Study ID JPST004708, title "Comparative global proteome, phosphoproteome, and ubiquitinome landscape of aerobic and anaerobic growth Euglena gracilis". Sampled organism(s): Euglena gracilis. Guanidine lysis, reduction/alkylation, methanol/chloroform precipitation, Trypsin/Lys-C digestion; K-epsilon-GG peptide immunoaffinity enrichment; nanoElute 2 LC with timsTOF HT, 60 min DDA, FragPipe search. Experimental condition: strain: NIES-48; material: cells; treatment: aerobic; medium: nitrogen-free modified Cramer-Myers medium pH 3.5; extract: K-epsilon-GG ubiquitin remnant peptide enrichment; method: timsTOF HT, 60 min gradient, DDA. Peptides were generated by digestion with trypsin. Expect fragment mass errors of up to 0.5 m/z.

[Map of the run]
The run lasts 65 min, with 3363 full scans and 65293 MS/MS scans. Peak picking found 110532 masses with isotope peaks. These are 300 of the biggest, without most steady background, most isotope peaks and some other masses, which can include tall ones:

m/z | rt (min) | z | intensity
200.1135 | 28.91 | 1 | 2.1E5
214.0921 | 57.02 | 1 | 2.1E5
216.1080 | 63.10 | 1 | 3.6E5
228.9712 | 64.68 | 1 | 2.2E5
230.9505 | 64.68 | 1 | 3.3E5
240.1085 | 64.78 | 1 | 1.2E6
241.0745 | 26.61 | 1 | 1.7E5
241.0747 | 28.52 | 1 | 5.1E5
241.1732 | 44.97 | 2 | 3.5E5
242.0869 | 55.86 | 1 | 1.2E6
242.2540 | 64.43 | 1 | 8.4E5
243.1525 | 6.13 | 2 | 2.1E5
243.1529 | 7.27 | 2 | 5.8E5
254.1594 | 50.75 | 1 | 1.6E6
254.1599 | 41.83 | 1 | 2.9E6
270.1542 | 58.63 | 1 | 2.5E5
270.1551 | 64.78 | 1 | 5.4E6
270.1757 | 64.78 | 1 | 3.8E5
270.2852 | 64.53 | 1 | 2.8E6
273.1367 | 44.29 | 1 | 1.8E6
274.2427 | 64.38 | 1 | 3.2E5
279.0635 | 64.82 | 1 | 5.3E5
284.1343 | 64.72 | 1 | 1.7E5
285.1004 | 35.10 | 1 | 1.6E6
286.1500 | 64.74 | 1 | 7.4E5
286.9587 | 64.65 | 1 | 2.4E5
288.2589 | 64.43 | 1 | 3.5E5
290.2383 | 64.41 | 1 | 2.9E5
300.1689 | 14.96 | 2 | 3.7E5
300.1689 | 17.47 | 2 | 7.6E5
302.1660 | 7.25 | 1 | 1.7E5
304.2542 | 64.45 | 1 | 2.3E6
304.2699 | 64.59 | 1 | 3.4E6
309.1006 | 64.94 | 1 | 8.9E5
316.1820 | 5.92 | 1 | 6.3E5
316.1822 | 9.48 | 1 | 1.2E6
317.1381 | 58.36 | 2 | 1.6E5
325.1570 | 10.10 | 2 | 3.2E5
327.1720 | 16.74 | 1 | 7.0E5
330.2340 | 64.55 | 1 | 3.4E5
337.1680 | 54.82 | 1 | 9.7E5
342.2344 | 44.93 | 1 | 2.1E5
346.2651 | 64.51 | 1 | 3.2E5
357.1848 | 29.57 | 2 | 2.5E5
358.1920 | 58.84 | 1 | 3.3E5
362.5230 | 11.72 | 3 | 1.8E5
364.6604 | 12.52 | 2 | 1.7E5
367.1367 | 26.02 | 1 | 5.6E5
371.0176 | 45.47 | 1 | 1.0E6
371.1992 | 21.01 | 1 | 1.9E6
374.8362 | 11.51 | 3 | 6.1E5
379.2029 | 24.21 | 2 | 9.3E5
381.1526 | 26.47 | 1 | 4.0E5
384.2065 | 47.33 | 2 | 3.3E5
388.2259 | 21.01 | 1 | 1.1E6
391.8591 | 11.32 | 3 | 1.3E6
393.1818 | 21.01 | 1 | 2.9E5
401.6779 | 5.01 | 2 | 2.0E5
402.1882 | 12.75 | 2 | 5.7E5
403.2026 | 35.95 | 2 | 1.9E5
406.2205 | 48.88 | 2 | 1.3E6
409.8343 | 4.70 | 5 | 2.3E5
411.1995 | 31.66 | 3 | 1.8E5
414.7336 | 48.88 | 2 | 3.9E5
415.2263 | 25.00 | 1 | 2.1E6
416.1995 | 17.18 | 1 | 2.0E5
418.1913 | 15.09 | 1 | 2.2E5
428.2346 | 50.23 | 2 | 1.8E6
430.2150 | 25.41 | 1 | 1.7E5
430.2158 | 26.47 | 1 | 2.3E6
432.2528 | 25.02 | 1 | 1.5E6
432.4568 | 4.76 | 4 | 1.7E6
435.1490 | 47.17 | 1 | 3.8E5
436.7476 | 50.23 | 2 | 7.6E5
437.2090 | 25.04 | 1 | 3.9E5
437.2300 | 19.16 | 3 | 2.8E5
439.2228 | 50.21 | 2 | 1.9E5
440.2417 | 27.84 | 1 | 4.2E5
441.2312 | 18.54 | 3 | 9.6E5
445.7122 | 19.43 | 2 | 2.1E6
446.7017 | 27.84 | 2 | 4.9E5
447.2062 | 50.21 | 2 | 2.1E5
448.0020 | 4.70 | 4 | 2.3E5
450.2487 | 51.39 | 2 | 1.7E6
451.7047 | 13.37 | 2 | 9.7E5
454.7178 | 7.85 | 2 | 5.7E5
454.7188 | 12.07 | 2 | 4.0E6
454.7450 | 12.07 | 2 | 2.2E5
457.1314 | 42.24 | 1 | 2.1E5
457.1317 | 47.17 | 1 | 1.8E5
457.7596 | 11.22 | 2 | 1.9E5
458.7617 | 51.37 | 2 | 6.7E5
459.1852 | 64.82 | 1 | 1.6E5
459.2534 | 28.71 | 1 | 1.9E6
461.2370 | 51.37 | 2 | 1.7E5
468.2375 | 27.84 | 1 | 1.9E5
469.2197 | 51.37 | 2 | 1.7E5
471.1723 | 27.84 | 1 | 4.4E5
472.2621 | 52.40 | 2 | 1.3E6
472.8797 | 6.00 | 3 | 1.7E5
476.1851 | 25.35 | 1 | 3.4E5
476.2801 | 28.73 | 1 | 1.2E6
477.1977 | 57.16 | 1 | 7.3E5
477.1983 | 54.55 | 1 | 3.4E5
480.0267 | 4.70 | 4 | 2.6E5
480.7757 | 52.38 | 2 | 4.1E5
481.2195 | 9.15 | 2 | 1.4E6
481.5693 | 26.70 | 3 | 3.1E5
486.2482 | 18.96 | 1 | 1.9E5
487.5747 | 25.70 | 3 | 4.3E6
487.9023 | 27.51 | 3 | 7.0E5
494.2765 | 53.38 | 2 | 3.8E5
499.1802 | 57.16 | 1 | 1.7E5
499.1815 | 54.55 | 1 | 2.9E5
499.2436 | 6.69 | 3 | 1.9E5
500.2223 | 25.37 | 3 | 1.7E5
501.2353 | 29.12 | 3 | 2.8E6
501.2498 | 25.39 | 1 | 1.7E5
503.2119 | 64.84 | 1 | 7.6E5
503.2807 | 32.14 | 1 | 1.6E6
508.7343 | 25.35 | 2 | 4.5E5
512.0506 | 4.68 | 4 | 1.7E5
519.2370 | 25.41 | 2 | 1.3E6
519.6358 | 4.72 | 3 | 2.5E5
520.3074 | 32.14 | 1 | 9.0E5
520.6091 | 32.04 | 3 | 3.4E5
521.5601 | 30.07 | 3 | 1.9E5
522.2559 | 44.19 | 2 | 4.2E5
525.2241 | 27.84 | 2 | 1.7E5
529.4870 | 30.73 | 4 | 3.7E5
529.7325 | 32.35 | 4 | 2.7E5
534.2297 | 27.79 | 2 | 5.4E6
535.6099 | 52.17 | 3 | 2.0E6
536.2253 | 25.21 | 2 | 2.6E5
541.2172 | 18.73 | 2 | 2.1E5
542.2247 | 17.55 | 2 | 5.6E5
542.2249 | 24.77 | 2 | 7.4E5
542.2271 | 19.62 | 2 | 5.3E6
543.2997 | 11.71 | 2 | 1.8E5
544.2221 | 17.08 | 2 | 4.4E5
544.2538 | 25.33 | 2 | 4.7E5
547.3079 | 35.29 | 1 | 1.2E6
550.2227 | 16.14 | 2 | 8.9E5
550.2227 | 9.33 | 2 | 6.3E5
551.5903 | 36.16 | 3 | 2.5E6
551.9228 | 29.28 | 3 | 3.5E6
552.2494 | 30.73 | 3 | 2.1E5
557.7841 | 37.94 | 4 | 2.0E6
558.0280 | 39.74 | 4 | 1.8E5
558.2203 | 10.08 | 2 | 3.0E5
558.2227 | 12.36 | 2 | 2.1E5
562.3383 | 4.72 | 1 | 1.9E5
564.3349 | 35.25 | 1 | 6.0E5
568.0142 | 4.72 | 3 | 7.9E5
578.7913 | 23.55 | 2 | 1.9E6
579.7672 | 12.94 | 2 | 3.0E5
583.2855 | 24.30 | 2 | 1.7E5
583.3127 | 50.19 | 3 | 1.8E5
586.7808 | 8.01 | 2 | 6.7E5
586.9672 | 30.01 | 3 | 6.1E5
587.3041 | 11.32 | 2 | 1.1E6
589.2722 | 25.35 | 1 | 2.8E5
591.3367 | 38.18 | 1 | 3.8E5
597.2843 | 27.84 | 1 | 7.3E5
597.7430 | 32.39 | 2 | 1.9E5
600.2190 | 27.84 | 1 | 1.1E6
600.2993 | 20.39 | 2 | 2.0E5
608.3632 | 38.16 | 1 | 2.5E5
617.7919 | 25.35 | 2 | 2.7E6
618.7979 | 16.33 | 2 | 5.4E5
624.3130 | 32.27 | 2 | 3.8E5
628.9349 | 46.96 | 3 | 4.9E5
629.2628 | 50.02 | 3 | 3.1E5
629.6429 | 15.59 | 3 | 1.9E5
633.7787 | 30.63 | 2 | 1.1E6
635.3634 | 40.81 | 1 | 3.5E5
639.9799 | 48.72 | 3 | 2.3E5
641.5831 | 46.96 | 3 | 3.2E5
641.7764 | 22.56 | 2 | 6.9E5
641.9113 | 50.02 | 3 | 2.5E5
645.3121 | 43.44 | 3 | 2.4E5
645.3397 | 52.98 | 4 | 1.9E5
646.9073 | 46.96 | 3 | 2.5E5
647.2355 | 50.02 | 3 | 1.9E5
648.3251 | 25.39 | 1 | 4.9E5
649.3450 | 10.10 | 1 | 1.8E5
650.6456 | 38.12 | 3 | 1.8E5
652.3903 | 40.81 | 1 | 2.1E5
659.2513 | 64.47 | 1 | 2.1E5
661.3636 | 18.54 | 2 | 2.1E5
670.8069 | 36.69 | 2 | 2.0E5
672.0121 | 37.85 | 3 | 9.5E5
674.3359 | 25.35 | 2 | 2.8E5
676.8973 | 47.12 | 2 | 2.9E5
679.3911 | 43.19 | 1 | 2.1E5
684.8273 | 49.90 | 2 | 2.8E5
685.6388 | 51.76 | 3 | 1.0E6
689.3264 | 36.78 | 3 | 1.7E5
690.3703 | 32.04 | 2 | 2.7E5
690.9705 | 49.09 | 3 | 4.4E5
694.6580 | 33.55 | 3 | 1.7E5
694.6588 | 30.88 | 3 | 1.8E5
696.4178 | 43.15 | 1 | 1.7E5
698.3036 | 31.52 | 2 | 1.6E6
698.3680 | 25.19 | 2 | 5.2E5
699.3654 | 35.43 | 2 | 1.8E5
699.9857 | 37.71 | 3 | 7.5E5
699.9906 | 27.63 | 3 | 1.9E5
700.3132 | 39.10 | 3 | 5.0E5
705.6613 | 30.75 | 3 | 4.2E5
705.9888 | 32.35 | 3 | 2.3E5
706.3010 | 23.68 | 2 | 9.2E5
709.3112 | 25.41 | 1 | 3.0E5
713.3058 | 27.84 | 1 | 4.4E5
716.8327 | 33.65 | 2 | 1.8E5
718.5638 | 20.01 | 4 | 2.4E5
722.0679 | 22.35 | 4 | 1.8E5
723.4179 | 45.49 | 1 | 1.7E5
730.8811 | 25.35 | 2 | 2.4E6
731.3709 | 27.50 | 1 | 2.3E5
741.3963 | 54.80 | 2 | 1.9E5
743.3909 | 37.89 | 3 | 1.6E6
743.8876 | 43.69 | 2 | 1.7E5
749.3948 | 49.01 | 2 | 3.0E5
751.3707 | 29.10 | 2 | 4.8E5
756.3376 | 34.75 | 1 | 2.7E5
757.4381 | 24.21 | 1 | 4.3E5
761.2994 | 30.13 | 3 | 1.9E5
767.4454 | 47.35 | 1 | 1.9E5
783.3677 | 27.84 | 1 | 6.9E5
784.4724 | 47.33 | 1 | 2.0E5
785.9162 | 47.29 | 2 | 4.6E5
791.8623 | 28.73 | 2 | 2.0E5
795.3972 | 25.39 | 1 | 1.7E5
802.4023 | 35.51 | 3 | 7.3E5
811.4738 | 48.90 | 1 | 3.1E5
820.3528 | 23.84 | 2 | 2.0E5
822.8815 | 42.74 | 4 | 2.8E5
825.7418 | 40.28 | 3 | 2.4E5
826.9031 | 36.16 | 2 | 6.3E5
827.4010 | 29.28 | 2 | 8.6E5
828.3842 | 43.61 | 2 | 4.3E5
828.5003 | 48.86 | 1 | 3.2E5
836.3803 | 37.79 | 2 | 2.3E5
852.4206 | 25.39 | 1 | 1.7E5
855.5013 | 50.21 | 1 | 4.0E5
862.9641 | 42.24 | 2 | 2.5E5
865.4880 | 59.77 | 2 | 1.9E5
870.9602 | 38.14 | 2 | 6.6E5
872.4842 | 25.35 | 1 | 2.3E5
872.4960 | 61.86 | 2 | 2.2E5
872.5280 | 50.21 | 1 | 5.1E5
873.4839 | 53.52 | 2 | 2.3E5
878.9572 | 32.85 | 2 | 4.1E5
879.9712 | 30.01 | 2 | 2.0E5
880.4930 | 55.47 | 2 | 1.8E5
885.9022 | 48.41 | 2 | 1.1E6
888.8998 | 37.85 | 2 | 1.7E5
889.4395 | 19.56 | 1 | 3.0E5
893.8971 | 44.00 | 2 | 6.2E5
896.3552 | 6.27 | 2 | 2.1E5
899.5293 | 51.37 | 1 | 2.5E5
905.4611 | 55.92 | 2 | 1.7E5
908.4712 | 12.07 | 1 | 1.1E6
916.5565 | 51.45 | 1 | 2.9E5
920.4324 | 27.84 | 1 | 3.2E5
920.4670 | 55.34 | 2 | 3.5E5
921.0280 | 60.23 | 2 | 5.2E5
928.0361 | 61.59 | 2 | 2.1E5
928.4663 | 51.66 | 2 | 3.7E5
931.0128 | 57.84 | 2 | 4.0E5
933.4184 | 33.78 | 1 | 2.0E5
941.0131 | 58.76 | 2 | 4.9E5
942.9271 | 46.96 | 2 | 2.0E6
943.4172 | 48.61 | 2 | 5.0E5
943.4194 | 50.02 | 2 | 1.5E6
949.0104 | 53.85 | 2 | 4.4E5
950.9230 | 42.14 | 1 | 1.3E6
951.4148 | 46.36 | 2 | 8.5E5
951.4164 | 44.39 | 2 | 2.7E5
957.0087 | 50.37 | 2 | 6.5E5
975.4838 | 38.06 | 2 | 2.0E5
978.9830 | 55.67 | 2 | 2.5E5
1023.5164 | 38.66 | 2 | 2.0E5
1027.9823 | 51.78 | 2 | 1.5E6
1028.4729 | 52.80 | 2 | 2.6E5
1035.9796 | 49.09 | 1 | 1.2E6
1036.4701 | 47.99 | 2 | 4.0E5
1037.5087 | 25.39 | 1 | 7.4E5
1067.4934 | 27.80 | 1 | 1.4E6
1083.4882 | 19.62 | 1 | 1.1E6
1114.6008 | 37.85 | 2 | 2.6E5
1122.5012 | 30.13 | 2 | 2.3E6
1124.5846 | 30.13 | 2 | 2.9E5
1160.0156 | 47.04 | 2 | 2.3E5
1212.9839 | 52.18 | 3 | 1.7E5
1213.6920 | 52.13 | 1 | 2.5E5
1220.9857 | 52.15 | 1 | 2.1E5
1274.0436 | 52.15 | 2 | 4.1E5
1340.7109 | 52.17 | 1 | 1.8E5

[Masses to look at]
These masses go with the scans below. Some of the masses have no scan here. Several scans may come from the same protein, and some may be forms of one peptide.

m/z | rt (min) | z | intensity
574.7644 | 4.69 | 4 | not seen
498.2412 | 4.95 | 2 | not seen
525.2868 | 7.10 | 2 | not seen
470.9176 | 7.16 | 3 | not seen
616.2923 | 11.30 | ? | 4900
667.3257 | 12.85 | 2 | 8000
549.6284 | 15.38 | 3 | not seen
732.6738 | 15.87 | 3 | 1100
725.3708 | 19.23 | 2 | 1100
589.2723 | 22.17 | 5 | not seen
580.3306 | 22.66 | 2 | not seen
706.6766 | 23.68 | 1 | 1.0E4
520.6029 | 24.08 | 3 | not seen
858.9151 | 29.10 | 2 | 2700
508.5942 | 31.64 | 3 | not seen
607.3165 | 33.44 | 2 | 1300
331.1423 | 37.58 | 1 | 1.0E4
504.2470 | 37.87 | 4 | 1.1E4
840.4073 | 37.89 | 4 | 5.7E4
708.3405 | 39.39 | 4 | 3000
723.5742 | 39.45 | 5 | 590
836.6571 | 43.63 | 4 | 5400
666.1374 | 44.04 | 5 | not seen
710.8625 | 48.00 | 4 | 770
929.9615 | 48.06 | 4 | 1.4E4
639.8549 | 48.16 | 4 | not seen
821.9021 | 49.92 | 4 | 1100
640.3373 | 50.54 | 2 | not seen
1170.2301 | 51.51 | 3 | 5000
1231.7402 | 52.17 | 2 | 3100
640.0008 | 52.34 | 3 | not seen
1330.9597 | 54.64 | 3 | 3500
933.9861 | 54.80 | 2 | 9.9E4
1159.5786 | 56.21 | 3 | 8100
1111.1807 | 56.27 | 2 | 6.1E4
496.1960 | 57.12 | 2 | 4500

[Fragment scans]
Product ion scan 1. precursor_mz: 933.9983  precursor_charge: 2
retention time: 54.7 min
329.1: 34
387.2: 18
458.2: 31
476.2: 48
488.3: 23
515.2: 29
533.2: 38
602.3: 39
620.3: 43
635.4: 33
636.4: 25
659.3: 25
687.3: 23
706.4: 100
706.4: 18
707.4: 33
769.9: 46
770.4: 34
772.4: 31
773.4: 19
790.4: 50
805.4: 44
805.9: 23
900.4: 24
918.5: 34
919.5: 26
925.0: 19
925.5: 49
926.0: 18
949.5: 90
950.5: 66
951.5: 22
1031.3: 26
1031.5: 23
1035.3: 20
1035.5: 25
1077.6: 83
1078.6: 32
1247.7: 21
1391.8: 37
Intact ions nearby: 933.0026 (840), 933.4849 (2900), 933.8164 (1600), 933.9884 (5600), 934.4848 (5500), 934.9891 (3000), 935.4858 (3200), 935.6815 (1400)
Ions assigned: 387.2 (y3+), 488.3 (y4+), 635.4 (y5+), 706.4 (y6+), 949.5 (y8+), 1077.6 (y9+), 1247.7 (y11+), 1391.8 (y13+), 769.9 (y14++), 805.4 (y15++), 329.1 (b4+), 476.2 (b5+), 533.2 (b6+), 620.3 (b7+), 790.4 (b9+), 918.5 (b10+), 687.3 (y13-H2O++), 458.2 (b5-H2O+), 515.2 (b6-H2O+), 602.3 (b7-H2O+), 659.3 (b8-H2O+), 772.4 (b9-H2O+), 900.4 (b10-H2O+), 925.0 (parent-H2O++), 773.4 (b9-H2O+ isotope), 919.5 (b10+ isotope), 950.5 (y8+ isotope), 1078.6 (y9+ isotope)
Best hit: GTVAFGSGLQGWAFTLVR (confidence 99%)
From: Elongation factor 2 (EF2, Q9M655, Euglena gracilis)

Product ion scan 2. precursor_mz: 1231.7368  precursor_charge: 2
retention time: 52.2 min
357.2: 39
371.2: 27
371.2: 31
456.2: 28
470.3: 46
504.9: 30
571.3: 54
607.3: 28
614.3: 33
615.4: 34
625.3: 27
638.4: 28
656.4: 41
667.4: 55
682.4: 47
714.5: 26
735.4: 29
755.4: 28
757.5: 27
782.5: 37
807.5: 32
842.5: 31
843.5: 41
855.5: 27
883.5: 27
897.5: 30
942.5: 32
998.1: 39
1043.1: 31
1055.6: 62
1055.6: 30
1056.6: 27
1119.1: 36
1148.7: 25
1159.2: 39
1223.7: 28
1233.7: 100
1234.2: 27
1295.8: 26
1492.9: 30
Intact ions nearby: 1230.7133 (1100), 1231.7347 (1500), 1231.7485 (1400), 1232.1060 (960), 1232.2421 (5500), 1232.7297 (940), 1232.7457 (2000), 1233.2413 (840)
Ions assigned: 615.4 (y4+), 714.5 (y5+), 782.5 (y13++), 1119.1 (y21++), 371.2 (b4+), 470.3 (b5+), 571.3 (b6+), 755.4 (b8+), 1055.6 (b12+), 1492.9 (b16+), 656.4 (a7+), 842.5 (y6+ or b9+)
Best hit: LLSGVTIASGGVLPNIQQVLLKK(gg) (confidence 75%); alternatively LLSGVTIASGGVLPNIQQVLLK(gg)K (confidence 20%)
The fragments leave the site open.
From: Histone H2A (P40279, Euglena gracilis)

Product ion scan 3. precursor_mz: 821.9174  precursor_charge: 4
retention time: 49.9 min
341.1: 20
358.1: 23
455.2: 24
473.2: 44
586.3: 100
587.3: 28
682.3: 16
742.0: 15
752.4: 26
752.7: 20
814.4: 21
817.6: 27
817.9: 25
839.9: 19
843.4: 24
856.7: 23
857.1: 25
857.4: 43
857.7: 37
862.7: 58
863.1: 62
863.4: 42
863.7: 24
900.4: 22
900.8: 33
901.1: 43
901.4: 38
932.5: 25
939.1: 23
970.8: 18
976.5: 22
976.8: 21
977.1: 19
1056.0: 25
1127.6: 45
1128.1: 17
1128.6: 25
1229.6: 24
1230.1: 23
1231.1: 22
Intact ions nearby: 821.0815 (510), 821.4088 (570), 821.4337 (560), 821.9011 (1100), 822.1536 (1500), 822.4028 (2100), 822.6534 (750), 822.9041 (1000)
Ions assigned: 839.9 (y16++), 932.5 (y18++), 1127.6 (y22++), 752.4 (y22+++), 1229.6 (y24++), 863.1 (y25+++), 900.8 (y26+++), 976.8 (y28+++), 358.1 (b4+), 473.2 (b5+), 586.3 (b6+), 857.7 (b25+++), 341.1 (b4-NH3+), 455.2 (b5-H2O+), 682.3 (b7-NH3+), 1056.0 (y20++ or b21-H2O++), 817.6 (parent-H2O++++), 587.3 (b6+ isotope)
Best hit: NSGVDLIQGFGSFVDAHTVAIKADQAENPAGR (confidence 90%)
From: Glutathione reductase (gr, A0A7I8I5R5, Euglena gracilis)

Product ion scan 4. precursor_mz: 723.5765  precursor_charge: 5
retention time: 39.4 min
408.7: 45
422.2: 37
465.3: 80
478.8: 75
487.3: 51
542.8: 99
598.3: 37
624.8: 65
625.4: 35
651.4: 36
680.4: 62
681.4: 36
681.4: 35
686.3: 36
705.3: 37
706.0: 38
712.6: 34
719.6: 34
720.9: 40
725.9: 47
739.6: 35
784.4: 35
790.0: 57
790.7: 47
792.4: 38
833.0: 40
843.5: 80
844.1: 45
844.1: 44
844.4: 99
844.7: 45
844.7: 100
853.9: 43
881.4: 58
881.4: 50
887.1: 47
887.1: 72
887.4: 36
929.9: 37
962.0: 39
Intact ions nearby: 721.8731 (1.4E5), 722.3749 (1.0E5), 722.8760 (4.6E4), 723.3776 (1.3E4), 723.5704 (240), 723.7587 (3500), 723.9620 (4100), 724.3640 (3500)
Ions assigned: 680.4 (b5+), 843.5 (b6+), 844.4 (y22+++ or b21+++), 962.0 (y17++ or b24+++), 681.4 (b5+ isotope)
Best hit: RPIK(gg)AYLQYGC(cam)LNLDKPSNPSSHEVVSWLK (confidence 85%)
From: Cbf5p (Q9LL82, Euglena gracilis)

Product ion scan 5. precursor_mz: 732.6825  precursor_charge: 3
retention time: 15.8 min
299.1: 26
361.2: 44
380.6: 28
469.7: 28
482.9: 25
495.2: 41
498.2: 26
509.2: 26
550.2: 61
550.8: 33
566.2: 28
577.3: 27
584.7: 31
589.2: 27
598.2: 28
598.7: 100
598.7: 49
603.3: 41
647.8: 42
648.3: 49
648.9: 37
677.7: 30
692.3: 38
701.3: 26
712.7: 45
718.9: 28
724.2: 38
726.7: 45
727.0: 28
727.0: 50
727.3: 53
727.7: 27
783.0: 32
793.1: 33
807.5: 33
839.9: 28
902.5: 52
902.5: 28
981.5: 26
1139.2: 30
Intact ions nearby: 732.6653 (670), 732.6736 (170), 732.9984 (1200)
Ions assigned: 361.2 (y3+), 603.3 (y5+), 902.5 (y7+), 550.8 (y9++), 495.2 (y13+++), 981.5 (y18++), 469.7 (b9++), 498.2 (b10++), 598.7 (b12++), 648.3 (b13++), 589.2 (b12-H2O++), 727.0 (parent-H2O+++)
Best hit: M(ox)SGGDHLHSGTVVGK(gg)LEGER (confidence 90%)
From: Ribulose bisphosphate carboxylase large chain (rbcL, P00878, Euglena gracilis)

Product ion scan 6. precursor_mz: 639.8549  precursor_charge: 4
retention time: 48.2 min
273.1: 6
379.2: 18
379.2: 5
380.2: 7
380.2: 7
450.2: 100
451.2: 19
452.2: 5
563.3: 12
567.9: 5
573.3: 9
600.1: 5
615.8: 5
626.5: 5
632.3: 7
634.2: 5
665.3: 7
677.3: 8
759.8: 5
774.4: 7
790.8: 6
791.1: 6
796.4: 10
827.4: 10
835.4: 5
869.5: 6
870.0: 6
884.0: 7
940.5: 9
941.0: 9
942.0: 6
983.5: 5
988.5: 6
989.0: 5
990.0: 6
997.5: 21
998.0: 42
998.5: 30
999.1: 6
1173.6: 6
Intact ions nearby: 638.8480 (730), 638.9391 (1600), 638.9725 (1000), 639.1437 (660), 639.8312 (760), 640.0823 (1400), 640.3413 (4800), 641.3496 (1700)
Ions assigned: 379.2 (y3+), 450.2 (y4+), 563.3 (y5+), 677.3 (y6+), 796.4 (y21+++), 827.4 (b15++), 884.0 (b16++), 998.0 (b18++), 774.4 (y7-NH3+), 940.5 (b17++ or y17-H2O++), 451.2 (y4+ isotope)
Best hit: GLFIIDKESVIQHATINNLAFGR (confidence 90%)
From: thioredoxin-dependent peroxiredoxin (prx2, W8VVL3, Euglena gracilis)

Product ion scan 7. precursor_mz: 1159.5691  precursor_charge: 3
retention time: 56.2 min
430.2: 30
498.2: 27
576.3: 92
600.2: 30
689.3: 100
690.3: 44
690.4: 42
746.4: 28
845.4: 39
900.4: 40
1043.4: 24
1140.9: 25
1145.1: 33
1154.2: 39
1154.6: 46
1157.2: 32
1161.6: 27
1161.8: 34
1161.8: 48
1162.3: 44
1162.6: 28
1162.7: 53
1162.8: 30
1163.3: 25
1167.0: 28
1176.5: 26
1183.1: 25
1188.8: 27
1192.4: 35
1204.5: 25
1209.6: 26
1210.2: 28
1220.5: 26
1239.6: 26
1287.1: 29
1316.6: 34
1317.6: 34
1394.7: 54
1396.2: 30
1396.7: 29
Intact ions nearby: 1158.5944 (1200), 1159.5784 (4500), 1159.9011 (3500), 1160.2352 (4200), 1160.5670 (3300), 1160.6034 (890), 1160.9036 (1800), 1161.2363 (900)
Ions assigned: 498.2 (y3+), 900.4 (y7+), 1316.6 (y23++), 1394.7 (y25++), 576.3 (b6+), 689.3 (b7+), 746.4 (b8+), 845.4 (b9+), 430.2 (b5-H2O+), 690.3 (b7+ isotope)
Best hit: ASFAAQIGVPIIMHDYLTGGFTANTSLAMYC(cam)R (confidence 90%)
From: Ribulose bisphosphate carboxylase large chain (rbcL, P00878, Euglena gracilis)

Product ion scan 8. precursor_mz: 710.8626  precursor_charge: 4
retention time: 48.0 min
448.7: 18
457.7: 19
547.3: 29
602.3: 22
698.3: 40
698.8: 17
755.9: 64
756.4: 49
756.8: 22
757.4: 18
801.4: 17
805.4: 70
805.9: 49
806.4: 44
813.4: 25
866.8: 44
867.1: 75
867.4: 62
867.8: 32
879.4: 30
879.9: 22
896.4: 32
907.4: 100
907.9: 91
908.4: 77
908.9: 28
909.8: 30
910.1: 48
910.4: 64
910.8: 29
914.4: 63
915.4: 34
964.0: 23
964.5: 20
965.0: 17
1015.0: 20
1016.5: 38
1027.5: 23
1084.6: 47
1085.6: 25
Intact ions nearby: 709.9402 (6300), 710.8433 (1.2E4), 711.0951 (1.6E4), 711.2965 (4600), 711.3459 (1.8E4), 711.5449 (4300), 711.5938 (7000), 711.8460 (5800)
Ions assigned: 547.3 (y4+), 755.9 (y12++), 805.4 (y13++), 879.4 (y14++), 907.4 (y15++), 964.0 (y16++), 1015.0 (y17++), 867.1 (y22+++), 910.1 (y23+++), 813.4 (b7+), 914.4 (b8+), 457.7 (b8++), 1027.5 (b9+), 1084.6 (b10+), 1016.5 (b18++), 896.4 (b8-H2O+), 915.4 (b8+ isotope), 1085.6 (b10+ isotope)
Best hit: LEGEREVTLGFVDLMRDAYVEKDR (confidence 90%)
From: Ribulose bisphosphate carboxylase large chain (rbcL, P00878, Euglena gracilis)

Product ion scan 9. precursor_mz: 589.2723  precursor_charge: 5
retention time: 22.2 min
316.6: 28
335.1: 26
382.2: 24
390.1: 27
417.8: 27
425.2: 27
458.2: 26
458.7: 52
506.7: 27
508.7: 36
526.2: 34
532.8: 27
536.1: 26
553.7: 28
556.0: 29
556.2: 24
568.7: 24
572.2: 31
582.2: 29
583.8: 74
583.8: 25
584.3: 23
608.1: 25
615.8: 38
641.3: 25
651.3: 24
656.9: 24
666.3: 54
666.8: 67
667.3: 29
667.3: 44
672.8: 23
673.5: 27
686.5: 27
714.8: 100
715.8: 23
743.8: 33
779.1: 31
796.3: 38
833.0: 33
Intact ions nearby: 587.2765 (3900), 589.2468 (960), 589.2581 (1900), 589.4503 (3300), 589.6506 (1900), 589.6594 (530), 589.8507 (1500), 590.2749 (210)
Ions assigned: no ion series assigned
Best hit: not identified

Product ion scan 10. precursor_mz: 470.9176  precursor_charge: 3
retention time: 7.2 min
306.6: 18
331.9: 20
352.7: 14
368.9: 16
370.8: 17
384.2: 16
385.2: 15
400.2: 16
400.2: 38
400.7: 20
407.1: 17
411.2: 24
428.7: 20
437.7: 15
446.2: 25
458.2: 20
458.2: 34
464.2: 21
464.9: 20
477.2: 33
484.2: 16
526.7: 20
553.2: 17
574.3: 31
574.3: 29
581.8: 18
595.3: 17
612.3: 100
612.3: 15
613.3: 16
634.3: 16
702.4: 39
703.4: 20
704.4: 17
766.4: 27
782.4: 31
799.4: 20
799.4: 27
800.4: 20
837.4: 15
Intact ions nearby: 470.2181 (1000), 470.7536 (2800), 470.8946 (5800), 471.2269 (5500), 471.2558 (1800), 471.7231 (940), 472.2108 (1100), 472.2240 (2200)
Ions assigned: 446.2 (y4+), 574.3 (y5+), 702.4 (y7+), 799.4 (y8+), 400.2 (y8++), 428.7 (y9++), 477.2 (y10++), 458.2 (b3+), 612.3 (b5+), 306.6 (b5++), 766.4 (b7+), 384.2 (b7++), 837.4 (b8+), 526.7 (b10++), 595.3 (b5-NH3+), 703.4 (y7+ isotope)
Best hit: SK(gg)QPGPGAQSALR (confidence 99%)
From: 40S small subunit ribosomal protein uS11 (A0A7L5NT04, Euglena gracilis)

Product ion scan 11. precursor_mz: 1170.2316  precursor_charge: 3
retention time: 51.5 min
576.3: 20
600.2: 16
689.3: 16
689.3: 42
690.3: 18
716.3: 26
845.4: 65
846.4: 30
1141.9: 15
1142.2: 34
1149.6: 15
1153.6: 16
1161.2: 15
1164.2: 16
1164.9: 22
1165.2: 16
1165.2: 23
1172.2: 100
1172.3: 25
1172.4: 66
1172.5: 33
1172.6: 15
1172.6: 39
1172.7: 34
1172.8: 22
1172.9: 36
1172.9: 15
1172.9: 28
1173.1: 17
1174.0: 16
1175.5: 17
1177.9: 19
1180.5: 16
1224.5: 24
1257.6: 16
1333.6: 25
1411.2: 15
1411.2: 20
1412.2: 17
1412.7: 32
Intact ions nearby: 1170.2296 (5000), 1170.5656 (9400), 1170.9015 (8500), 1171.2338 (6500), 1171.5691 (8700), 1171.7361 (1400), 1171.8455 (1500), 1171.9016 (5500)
Against scan 7, the neutral mass is about 31.99 Da heavier. The peaks in common include that scan's b6+, b7+ and b9+.
Ions assigned: 716.3 (y5+), 576.3 (b6+), 689.3 (b7+), 845.4 (b9+), 1164.2 (parent-H2O+++), 690.3 (b7+ isotope), 846.4 (b9+ isotope)
Best hit: ASFAAQIGVPIIM(ox)HDYLTGGFTANTSLAM(ox)YC(cam)R (confidence 60%)
From: Ribulose bisphosphate carboxylase large chain (rbcL, P00878, Euglena gracilis), if the peptide is right

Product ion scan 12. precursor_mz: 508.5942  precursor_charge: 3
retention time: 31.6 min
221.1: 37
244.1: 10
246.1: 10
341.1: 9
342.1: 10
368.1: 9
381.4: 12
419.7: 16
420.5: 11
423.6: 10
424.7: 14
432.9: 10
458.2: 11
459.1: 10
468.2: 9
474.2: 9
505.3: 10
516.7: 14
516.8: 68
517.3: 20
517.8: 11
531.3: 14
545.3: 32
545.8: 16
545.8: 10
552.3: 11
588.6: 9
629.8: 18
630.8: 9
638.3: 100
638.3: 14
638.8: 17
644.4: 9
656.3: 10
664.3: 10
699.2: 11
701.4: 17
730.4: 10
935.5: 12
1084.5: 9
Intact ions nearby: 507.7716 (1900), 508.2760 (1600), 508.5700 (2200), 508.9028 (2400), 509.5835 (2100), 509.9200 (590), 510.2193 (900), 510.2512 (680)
Ions assigned: 531.3 (y4+), 644.4 (y5+), 701.4 (y6+), 419.7 (y7++), 935.5 (y8+), 468.2 (y8++), 516.8 (y9++), 545.3 (y10++), 638.3 (y11++), 474.2 (b4-H2O+), 552.3 (b10-H2O++), 221.1 (a2+)
Best hit: TFWGPPHGIQVER (confidence 99%)
From: Ribulose bisphosphate carboxylase large chain (rbcL, P00878, Euglena gracilis)

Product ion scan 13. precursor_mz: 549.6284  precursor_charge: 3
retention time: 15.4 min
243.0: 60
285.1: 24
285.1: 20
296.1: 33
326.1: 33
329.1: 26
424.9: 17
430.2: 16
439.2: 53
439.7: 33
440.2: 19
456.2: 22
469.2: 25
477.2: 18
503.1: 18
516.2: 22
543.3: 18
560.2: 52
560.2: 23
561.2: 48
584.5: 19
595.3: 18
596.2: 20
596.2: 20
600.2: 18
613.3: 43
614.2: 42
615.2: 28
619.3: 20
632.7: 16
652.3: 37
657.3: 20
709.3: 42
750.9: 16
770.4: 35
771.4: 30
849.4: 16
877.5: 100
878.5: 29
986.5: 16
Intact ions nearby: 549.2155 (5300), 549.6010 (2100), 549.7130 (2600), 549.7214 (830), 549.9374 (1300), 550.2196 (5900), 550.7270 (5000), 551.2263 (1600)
Ions assigned: 595.3 (y5+), 652.3 (y6+), 877.5 (y8+), 439.2 (y8++), 296.1 (b3+), 560.2 (b5+), 657.3 (b6+), 329.1 (b6++), 770.4 (b7+), 750.9 (b14++), 849.4 (b8-H2O+), 878.5 (y8+ isotope)
Best hit: SAHYTPIPQGHTPLK (confidence 99%)
From: Cbf5p (Q9LL82, Euglena gracilis)

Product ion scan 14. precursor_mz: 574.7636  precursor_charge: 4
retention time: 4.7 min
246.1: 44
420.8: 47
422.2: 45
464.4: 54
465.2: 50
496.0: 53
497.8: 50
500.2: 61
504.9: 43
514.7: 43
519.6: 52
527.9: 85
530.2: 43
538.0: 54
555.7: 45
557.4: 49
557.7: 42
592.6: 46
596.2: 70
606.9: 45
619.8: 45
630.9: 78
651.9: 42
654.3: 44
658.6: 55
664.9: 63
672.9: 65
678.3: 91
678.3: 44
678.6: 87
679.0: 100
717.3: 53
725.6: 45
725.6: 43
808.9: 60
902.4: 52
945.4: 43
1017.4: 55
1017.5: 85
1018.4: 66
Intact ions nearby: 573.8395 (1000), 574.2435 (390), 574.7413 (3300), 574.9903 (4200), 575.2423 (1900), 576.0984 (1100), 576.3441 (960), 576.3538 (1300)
Ions assigned: no ion series assigned
Best hit: unassigned

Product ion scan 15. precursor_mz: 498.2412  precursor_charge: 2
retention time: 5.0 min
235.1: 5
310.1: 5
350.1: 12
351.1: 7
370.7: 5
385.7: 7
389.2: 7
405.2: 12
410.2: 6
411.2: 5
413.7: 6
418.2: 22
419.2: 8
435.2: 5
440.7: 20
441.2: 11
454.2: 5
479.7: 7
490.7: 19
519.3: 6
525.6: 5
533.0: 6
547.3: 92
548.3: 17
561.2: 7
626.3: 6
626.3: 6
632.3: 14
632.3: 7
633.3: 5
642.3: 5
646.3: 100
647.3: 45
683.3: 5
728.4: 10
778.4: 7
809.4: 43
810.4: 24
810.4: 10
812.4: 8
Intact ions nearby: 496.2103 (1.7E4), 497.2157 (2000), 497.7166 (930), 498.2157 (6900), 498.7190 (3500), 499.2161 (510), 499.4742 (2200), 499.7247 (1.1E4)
Ions assigned: 418.2 (y3+), 547.3 (y4+), 646.3 (y5+), 809.4 (y6+), 405.2 (y6++), 440.7 (y7++), 350.1 (b3+), 419.2 (y3+ isotope), 548.3 (y4+ isotope), 647.3 (y5+ isotope), 810.4 (y6+ isotope)
Best hit: DAYVEKDR (confidence 99%)
From: Ribulose bisphosphate carboxylase large chain (rbcL, P00878, Euglena gracilis)

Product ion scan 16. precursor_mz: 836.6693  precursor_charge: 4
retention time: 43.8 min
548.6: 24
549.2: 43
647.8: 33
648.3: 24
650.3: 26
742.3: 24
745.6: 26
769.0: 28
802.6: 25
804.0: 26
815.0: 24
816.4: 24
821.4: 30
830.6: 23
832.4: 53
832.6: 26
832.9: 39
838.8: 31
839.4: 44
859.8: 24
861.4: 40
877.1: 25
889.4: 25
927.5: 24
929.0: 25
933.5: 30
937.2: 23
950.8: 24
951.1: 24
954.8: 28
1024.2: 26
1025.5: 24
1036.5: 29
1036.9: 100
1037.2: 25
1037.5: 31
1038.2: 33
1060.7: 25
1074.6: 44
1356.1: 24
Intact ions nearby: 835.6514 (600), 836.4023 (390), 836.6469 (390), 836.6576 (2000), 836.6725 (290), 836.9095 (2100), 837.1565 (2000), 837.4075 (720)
Ions assigned: 1025.5 (y18++), 1074.6 (y19++), 1036.9 (y29+++), 549.2 (b11++), 647.8 (b13++), 861.4 (b17++), 1356.1 (b26++), 937.2 (b27+++), 802.6 (y22+++ or y14-H2O++), 954.8 (b19++ or y26-H2O+++)
Best hit: M(ox)SGGDHLHSGTVVGKLEGEREVTLGFVDLMR isolated at M+1 (confidence 80%)
From: Ribulose bisphosphate carboxylase large chain (rbcL, P00878, Euglena gracilis), if the peptide is right

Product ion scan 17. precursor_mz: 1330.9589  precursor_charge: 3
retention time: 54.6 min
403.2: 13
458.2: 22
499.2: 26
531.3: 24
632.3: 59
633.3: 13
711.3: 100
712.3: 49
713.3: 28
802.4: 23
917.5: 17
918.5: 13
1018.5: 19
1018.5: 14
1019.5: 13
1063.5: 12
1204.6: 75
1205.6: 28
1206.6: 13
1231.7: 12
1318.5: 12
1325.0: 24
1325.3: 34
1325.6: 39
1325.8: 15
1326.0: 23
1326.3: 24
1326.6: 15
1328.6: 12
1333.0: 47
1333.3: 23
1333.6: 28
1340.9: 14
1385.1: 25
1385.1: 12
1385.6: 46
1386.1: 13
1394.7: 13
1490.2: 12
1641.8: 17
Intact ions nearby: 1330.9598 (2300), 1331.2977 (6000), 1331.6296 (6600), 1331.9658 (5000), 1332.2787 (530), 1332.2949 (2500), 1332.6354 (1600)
Ions assigned: 403.2 (y3+), 531.3 (y4+), 632.3 (y5+), 802.4 (y7+), 917.5 (y8+), 1018.5 (y9+), 1204.6 (y10+), 1063.5 (y19++), 458.2 (b4+), 711.3 (b7+), 1385.1 (b28-H2O++), 1325.3 (parent-H2O+++), 633.3 (y5+ isotope), 712.3 (b7+ isotope), 918.5 (y8+ isotope), 1205.6 (y10+ isotope)
Best hit: MTPQPGVPAEEC(cam)GAAVAAESSTGTWTTVWTDGLTQLDR (confidence 90%)
From: Ribulose bisphosphate carboxylase large chain (rbcL, P00878, Euglena gracilis)

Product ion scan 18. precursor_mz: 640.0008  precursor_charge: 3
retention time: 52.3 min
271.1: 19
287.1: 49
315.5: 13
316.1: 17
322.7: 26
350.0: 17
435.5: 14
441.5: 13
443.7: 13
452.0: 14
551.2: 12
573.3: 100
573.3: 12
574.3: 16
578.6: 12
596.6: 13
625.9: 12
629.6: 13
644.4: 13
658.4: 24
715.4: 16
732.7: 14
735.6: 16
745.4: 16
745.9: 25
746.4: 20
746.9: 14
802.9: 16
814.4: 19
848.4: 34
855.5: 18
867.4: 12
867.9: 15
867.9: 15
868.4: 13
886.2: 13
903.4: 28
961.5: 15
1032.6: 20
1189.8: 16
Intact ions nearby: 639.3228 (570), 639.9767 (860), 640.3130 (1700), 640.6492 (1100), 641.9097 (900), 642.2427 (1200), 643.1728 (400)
Ions assigned: no ion series assigned
Best hit: unassigned

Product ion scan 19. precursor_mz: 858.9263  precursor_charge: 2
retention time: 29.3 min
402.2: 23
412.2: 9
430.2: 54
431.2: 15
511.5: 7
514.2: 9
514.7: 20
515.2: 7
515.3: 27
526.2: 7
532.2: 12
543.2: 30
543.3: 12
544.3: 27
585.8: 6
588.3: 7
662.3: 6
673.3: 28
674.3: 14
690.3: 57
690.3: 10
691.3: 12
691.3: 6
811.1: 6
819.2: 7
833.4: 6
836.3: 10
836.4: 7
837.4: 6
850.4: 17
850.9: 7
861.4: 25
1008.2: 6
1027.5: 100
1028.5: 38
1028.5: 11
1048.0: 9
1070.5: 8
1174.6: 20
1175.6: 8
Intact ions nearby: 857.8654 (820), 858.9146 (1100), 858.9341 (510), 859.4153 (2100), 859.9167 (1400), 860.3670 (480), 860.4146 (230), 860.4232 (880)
Ions assigned: 833.4 (y6+), 1027.5 (y8+), 514.7 (y8++), 1174.6 (y9+), 588.3 (y9++), 430.2 (b4+), 543.2 (b5+), 690.3 (b6+), 412.2 (b4-H2O+), 526.2 (b5-NH3+), 673.3 (b6-NH3+), 402.2 (a4+), 515.3 (a5+), 662.3 (a6+), 431.2 (b4+ isotope), 674.3 (b6-NH3+ isotope), 1028.5 (y8+ isotope), 1175.6 (y9+ isotope)
Best hit: DSNLLFPPEASEK(gg)R (confidence 90%)
From: 40S small subunit ribosomal protein eS27 (A0A7L5NT12, Euglena gracilis)

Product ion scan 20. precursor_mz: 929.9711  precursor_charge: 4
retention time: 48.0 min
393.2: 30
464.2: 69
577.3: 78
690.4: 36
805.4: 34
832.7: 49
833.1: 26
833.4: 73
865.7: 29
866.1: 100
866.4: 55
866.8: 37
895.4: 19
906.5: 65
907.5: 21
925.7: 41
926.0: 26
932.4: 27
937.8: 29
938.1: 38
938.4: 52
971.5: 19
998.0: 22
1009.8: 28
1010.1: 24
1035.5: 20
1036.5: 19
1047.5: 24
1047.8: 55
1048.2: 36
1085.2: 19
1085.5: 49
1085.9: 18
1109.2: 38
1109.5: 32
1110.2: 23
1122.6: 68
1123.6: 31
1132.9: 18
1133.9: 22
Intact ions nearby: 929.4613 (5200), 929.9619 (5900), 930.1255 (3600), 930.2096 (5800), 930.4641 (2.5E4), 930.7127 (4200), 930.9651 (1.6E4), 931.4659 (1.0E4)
Ions assigned: 393.2 (y3+), 464.2 (y4+), 577.3 (y5+), 690.4 (y6+), 805.4 (y7+), 906.5 (y8+), 1035.5 (y9+), 1122.6 (y10+), 832.7 (b22+++), 866.1 (b23+++), 1047.8 (b28+++), 1085.5 (b29+++), 1109.2 (b30+++), 1132.9 (b31+++), 1009.8 (b27+++ or y25+++), 925.7 (parent-H2O++++), 907.5 (y8+ isotope), 1123.6 (y10+ isotope)
Best hit: TGAGFKAGVKDYRLTYYTPDYQVSETDILAAFR (confidence 90%)
From: Ribulose bisphosphate carboxylase large chain (rbcL, P00878, Euglena gracilis)

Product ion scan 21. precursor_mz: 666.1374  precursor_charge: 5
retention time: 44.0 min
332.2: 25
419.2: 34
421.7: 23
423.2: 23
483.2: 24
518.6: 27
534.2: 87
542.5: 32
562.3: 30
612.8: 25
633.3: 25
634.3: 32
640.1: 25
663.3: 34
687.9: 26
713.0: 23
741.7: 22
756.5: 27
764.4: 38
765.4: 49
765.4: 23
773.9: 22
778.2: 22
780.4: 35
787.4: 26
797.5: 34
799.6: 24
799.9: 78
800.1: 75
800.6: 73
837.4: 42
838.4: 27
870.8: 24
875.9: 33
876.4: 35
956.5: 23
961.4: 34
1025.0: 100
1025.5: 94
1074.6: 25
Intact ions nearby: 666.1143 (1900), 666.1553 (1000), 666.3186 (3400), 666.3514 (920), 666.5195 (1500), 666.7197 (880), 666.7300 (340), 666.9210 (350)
Ions assigned: 419.2 (y3+), 534.2 (y4+), 633.3 (y5+), 780.4 (y6+), 837.4 (y7+), 876.4 (y15++), 1025.5 (y18++), 1074.6 (y19++), 838.4 (y7+ isotope)
Best hit: MSGGDHLHSGTVVGKLEGEREVTLGFVDLMR (confidence 90%)
From: Ribulose bisphosphate carboxylase large chain (rbcL, P00878, Euglena gracilis)

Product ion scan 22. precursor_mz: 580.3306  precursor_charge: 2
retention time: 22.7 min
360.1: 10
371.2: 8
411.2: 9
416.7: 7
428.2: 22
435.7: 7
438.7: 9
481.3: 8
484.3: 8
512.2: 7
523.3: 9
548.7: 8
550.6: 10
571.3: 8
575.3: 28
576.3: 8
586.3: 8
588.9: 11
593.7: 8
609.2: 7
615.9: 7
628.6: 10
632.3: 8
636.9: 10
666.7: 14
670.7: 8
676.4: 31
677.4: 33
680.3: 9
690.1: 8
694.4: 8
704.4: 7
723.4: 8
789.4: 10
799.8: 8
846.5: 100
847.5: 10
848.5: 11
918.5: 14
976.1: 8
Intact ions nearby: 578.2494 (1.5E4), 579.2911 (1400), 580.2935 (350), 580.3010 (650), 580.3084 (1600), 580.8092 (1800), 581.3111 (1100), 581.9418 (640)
Ions assigned: 428.2 (y4+), 575.3 (y5+), 676.4 (y6+), 789.4 (y7+), 846.5 (y8+), 371.2 (b3+), 484.3 (b4+), 411.2 (y4-NH3+), 704.4 (a6+), 571.3 (parent-H2O++), 576.3 (y5+ isotope), 847.5 (y8+ isotope)
Best hit: K(gg)AGLTFPVGR (confidence 99%)
From: Histone H2A (P40279, Euglena gracilis)

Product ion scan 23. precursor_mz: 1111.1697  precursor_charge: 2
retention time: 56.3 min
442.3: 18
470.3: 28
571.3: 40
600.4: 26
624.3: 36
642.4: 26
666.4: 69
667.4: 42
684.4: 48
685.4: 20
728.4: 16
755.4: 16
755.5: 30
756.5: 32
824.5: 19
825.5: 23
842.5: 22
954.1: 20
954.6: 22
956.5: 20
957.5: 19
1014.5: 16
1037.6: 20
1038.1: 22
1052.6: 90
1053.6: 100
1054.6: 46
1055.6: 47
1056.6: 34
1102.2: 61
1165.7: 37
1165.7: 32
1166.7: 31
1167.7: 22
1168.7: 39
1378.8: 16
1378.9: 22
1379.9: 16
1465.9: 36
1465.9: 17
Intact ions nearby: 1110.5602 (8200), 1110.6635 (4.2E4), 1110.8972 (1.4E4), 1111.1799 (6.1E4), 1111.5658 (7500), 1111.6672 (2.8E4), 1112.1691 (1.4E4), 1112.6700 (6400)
Ions assigned: 600.4 (y5+), 728.4 (y6+), 1052.6 (y9+), 1165.7 (y10+), 1378.9 (y13+), 1465.9 (y14+), 954.6 (y19++), 470.3 (b5+), 571.3 (b6+), 684.4 (b7+), 755.5 (b8+), 842.5 (b9+), 956.5 (b11+), 1055.6 (b12+), 1168.7 (b13+), 666.4 (b7-H2O+), 1037.6 (b12-H2O+), 442.3 (a5+), 824.5 (b9-H2O+ or y7-NH3+), 825.5 (y16++ or b9-NH3+), 685.4 (b7+ isotope), 1056.6 (b12+ isotope)
Best hit: LLSGVTIASGGVLPNIQQVLLK isolated at M+1 (confidence 90%)
From: Histone H2A (P40279, Euglena gracilis)

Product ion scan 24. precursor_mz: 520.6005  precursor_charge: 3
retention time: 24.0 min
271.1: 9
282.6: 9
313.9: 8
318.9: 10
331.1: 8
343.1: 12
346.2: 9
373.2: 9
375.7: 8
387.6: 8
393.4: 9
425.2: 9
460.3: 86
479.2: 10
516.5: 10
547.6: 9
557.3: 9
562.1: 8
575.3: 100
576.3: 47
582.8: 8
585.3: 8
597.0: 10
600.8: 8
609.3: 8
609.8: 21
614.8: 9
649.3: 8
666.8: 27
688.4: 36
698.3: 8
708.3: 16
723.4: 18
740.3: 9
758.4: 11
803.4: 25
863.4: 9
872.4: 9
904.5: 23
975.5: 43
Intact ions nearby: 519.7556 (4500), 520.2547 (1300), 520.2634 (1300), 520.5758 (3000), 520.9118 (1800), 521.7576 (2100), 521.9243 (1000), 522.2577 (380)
Ions assigned: 373.2 (y3+), 460.3 (y4+), 575.3 (y5+), 688.4 (y6+), 803.4 (y7+), 904.5 (y8+), 975.5 (y9+), 609.8 (y10++), 666.8 (y11++), 723.4 (y12++), 343.1 (b3+), 585.3 (b4+), 872.4 (b7+), 479.2 (y9-H2O++), 557.3 (y5-H2O+ or a4+), 576.3 (y5+ isotope)
Best hit: NIDK(gg)ATDLDSVVR (confidence 99%)
From: glutamate--tRNA ligase (A0A1L3A3A3, Euglena gracilis)

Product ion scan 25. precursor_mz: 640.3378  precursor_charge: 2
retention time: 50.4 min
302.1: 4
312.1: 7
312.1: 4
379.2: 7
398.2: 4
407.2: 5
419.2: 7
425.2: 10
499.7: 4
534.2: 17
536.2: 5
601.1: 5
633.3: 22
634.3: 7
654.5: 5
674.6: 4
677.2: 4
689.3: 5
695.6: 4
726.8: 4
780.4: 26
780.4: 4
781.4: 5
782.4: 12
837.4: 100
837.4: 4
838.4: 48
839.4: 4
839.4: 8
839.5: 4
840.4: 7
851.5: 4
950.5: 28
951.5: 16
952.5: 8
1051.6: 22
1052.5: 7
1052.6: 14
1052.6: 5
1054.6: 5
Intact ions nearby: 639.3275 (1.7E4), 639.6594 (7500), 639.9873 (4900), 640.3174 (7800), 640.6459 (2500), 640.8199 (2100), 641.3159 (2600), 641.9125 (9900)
Relative to scan 21, the neutral mass is about 2046.99 Da lighter. Shared peaks include scan 21's y3+, y4+, y5+, y6+ and y7+.
Ions assigned: 419.2 (y3+), 534.2 (y4+), 633.3 (y5+), 780.4 (y6+), 837.4 (y7+), 950.5 (y8+), 1051.6 (y9+), 312.1 (b3-H2O+), 425.2 (b4-H2O+), 302.1 (a3+), 634.3 (y5+ isotope), 951.5 (y8+ isotope), 1052.5 (y9+ isotope)
Best hit: EVTLGFVDLMR (confidence 99%)
From: Ribulose bisphosphate carboxylase large chain (rbcL, P00878, Euglena gracilis)

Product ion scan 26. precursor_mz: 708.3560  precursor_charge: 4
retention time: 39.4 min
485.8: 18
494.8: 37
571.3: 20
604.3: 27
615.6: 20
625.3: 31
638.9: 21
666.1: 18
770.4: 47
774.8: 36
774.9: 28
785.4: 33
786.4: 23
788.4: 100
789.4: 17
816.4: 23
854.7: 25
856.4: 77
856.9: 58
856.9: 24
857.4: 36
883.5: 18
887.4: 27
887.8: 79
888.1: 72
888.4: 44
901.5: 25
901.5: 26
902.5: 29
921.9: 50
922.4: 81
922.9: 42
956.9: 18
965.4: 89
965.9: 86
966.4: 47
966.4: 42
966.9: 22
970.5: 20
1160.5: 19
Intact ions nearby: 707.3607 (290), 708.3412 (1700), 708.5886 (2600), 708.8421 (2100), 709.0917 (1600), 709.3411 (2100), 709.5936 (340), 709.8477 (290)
Ions assigned: 625.3 (y5+), 785.4 (y6+), 774.8 (y12++), 856.4 (y13++), 922.4 (y14++), 965.4 (y15++), 816.4 (y20+++), 887.8 (y22+++), 788.4 (b8+), 901.5 (b9+), 494.8 (b10++), 770.4 (b8-H2O+), 883.5 (b9-H2O+), 970.5 (b10-H2O+), 789.4 (b8+ isotope)
Best hit: GITIKSTSISMYYRVSEEC(cam)VEHLK (confidence 90%)
From: Elongation factor 2 (EF2, Q9M655, Euglena gracilis)

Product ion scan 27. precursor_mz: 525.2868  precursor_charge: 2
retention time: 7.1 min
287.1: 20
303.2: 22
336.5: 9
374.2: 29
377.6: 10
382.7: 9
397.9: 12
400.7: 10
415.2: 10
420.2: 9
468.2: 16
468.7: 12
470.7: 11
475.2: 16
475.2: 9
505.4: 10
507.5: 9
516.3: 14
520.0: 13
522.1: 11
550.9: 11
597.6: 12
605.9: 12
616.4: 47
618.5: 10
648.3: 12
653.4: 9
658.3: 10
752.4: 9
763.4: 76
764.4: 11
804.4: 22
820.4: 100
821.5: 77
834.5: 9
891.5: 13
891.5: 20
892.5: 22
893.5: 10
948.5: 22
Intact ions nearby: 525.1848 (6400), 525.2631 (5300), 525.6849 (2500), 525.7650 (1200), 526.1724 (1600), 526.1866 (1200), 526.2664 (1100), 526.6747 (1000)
Ions assigned: 303.2 (y3+), 374.2 (y4+), 616.4 (y5+), 763.4 (y6+), 820.4 (y7+), 891.5 (y8+), 948.5 (y9+), 287.1 (b4+), 804.4 (b8+), 658.3 (b6-H2O+), 648.3 (a6+), 516.3 (parent-H2O++), 764.4 (y6+ isotope)
Best hit: TGAGFK(gg)AGVK (confidence 99%)
From: Ribulose bisphosphate carboxylase large chain (rbcL, P00878, Euglena gracilis)

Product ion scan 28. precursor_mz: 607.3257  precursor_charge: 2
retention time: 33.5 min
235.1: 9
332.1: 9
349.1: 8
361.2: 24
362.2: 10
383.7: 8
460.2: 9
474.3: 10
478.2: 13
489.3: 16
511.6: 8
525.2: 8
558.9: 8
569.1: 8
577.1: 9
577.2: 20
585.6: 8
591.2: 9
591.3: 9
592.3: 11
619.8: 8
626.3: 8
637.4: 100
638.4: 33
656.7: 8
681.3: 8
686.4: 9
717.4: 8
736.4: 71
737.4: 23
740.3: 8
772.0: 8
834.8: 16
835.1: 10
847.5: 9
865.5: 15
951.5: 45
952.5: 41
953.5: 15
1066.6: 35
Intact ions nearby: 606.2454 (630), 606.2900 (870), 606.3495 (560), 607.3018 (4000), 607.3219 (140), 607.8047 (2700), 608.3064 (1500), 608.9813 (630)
Ions assigned: 361.2 (y3+), 474.3 (y4+), 637.4 (y5+), 736.4 (y6+), 951.5 (y8+), 1066.6 (y9+), 478.2 (b4+), 577.2 (b5+), 740.3 (b6+), 847.5 (y7-NH3+), 332.1 (b3-H2O+), 460.2 (b4-H2O+), 235.1 (a2+), 638.4 (y5+ isotope), 737.4 (y6+ isotope)
Best hit: FDSQVYILTK (confidence 99%)
From: Elongation factor Tu, chloroplastic (tufA, P02991, Euglena gracilis)

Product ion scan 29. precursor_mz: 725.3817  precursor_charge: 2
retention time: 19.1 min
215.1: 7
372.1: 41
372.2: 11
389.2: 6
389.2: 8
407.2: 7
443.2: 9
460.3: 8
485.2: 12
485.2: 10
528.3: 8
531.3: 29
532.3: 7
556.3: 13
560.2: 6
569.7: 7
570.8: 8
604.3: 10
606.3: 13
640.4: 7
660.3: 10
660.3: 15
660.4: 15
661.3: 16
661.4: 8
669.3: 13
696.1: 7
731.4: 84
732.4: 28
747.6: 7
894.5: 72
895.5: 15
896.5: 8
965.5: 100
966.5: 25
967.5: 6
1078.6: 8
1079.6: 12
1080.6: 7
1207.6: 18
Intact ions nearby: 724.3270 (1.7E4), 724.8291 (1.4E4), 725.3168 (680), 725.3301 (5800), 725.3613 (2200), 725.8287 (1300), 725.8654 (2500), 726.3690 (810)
Ions assigned: 389.2 (y2+), 460.3 (y3+), 531.3 (y4+), 660.3 (y5+), 731.4 (y6+), 894.5 (y7+), 965.5 (y8+), 1078.6 (y9+), 1207.6 (y10+), 604.3 (y10++), 669.3 (y11++), 372.1 (b3+), 485.2 (b4+), 556.3 (b5+), 443.2 (y3-NH3+), 215.1 (a2+), 528.3 (a5+), 532.3 (y4+ isotope), 732.4 (y6+ isotope), 895.5 (y7+ isotope), 966.5 (y8+ isotope)
Best hit: IEELAYAEAAK(gg)K (confidence 95%)
From: Cbf5p (Q9LL82, Euglena gracilis)

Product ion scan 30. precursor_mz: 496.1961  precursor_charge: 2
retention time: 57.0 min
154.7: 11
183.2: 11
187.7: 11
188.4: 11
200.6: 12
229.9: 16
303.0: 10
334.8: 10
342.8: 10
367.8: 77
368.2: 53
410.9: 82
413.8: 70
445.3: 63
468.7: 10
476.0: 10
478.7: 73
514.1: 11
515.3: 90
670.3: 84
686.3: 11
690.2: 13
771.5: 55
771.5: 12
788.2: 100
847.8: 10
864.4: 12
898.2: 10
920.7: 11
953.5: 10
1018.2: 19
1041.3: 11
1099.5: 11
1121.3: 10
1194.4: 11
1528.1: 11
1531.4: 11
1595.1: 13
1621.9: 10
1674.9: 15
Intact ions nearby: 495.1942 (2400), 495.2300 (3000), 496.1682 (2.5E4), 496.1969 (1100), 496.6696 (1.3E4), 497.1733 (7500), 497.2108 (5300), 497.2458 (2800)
Ions assigned: no ion series assigned
Best hit: unknown

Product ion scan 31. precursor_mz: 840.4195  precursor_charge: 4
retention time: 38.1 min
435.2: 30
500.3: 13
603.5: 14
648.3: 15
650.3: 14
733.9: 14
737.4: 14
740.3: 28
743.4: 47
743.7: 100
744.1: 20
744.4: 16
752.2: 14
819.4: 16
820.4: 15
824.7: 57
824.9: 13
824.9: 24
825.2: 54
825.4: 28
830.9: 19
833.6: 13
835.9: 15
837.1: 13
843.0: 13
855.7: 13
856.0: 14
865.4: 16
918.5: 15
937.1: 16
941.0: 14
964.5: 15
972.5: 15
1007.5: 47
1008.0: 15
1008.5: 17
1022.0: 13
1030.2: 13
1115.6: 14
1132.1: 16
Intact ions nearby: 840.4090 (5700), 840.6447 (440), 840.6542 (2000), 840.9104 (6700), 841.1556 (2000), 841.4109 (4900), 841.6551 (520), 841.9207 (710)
Ions assigned: 435.2 (y3+), 819.4 (y14++), 941.0 (y16++), 1132.1 (y20++), 740.3 (b15++), 648.3 (y11++ or b13++)
Best hit: M(ox)SGGDHLHSGTVVGKLEGEREVTLGFVDLM(ox)R (confidence 90%)
From: Ribulose bisphosphate carboxylase large chain (rbcL, P00878, Euglena gracilis)

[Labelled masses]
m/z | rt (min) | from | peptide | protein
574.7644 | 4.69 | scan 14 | unlabelled | -
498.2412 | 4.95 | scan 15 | DAYVEKDR | rbcL
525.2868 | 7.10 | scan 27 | TGAGFK(gg)AGVK | rbcL
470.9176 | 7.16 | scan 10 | SK(gg)QPGPGAQSALR | 40S small subunit ribosomal protein uS11 (A0A7L5NT04)
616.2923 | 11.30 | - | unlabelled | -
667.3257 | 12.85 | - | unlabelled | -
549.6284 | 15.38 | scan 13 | SAHYTPIPQGHTPLK | Cbf5p (Q9LL82)
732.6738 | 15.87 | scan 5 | M(ox)SGGDHLHSGTVVGK(gg)LEGER | rbcL
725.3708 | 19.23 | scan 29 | IEELAYAEAAK(gg)K | Cbf5p (Q9LL82)
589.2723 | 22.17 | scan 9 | unlabelled | -
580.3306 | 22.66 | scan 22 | K(gg)AGLTFPVGR | Histone H2A (P40279)
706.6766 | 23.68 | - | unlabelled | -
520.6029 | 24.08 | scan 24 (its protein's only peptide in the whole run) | NIDK(gg)ATDLDSVVR | glutamate--tRNA ligase (A0A1L3A3A3) (rests on one peptide)
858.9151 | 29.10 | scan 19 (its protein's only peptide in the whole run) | DSNLLFPPEASEK(gg)R | 40S small subunit ribosomal protein eS27 (A0A7L5NT12) (rests on one peptide)
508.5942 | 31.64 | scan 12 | TFWGPPHGIQVER | rbcL
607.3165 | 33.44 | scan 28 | FDSQVYILTK | tufA
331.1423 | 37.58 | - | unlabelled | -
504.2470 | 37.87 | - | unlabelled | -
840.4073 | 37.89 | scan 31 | M(ox)SGGDHLHSGTVVGKLEGEREVTLGFVDLM(ox)R | rbcL
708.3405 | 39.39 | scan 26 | GITIKSTSISMYYRVSEEC(cam)VEHLK | EF2
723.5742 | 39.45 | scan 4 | RPIK(gg)AYLQYGC(cam)LNLDKPSNPSSHEVVSWLK | Cbf5p (Q9LL82)
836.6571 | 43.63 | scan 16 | M(ox)SGGDHLHSGTVVGKLEGEREVTLGFVDLMR isolated at M+1 (uncertain) | rbcL, if the peptide is right
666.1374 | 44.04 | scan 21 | MSGGDHLHSGTVVGKLEGEREVTLGFVDLMR | rbcL
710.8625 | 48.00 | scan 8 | LEGEREVTLGFVDLMRDAYVEKDR | rbcL
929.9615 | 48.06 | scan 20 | TGAGFKAGVKDYRLTYYTPDYQVSETDILAAFR | rbcL
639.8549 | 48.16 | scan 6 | GLFIIDKESVIQHATINNLAFGR | prx2
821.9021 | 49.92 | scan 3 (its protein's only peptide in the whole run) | NSGVDLIQGFGSFVDAHTVAIKADQAENPAGR | Glutathione reductase (A0A7I8I5R5) (rests on one peptide)
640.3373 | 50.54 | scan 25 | EVTLGFVDLMR | rbcL
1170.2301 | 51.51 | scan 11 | ASFAAQIGVPIIM(ox)HDYLTGGFTANTSLAM(ox)YC(cam)R (uncertain) | rbcL, if the peptide is right
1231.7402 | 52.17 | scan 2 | LLSGVTIASGGVLPNIQQVLLKK(gg) (site uncertain) | Histone H2A (P40279)
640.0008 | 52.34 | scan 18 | unlabelled | -
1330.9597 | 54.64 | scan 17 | MTPQPGVPAEEC(cam)GAAVAAESSTGTWTTVWTDGLTQLDR | rbcL
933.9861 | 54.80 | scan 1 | GTVAFGSGLQGWAFTLVR | EF2
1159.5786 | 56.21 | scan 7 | ASFAAQIGVPIIMHDYLTGGFTANTSLAMYC(cam)R | rbcL
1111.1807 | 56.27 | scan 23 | LLSGVTIASGGVLPNIQQVLLK isolated at M+1 | Histone H2A (P40279)
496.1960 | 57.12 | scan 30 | unlabelled | -

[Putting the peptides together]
- Scans 1 and 26: 2 peptides of Elongation factor 2 (EF2, Q9M655, Euglena gracilis). These scans cover residues 38-61 and 174-191 of its 789 residues.
- Scans 2, 22 and 23: 3 peptides of Histone H2A (P40279, Euglena gracilis). These scans cover residues 35-44 and 111-133 of its 136 residues.
- Scans 4, 13 and 29: 3 peptides of Cbf5p (Q9LL82, Euglena gracilis). These scans cover residues 42-86 and 419-430 of its 467 residues.
- Scans 5, 7, 8, 12, 15, 17, 20, 21, 25, 27 and 31: 10 peptides of Ribulose bisphosphate carboxylase large chain (rbcL, P00878, Euglena gracilis). These scans cover residues 9-79, 147-159, 254-285 and 320-358 of its 475 residues. Scans 11 and 16 may belong here too.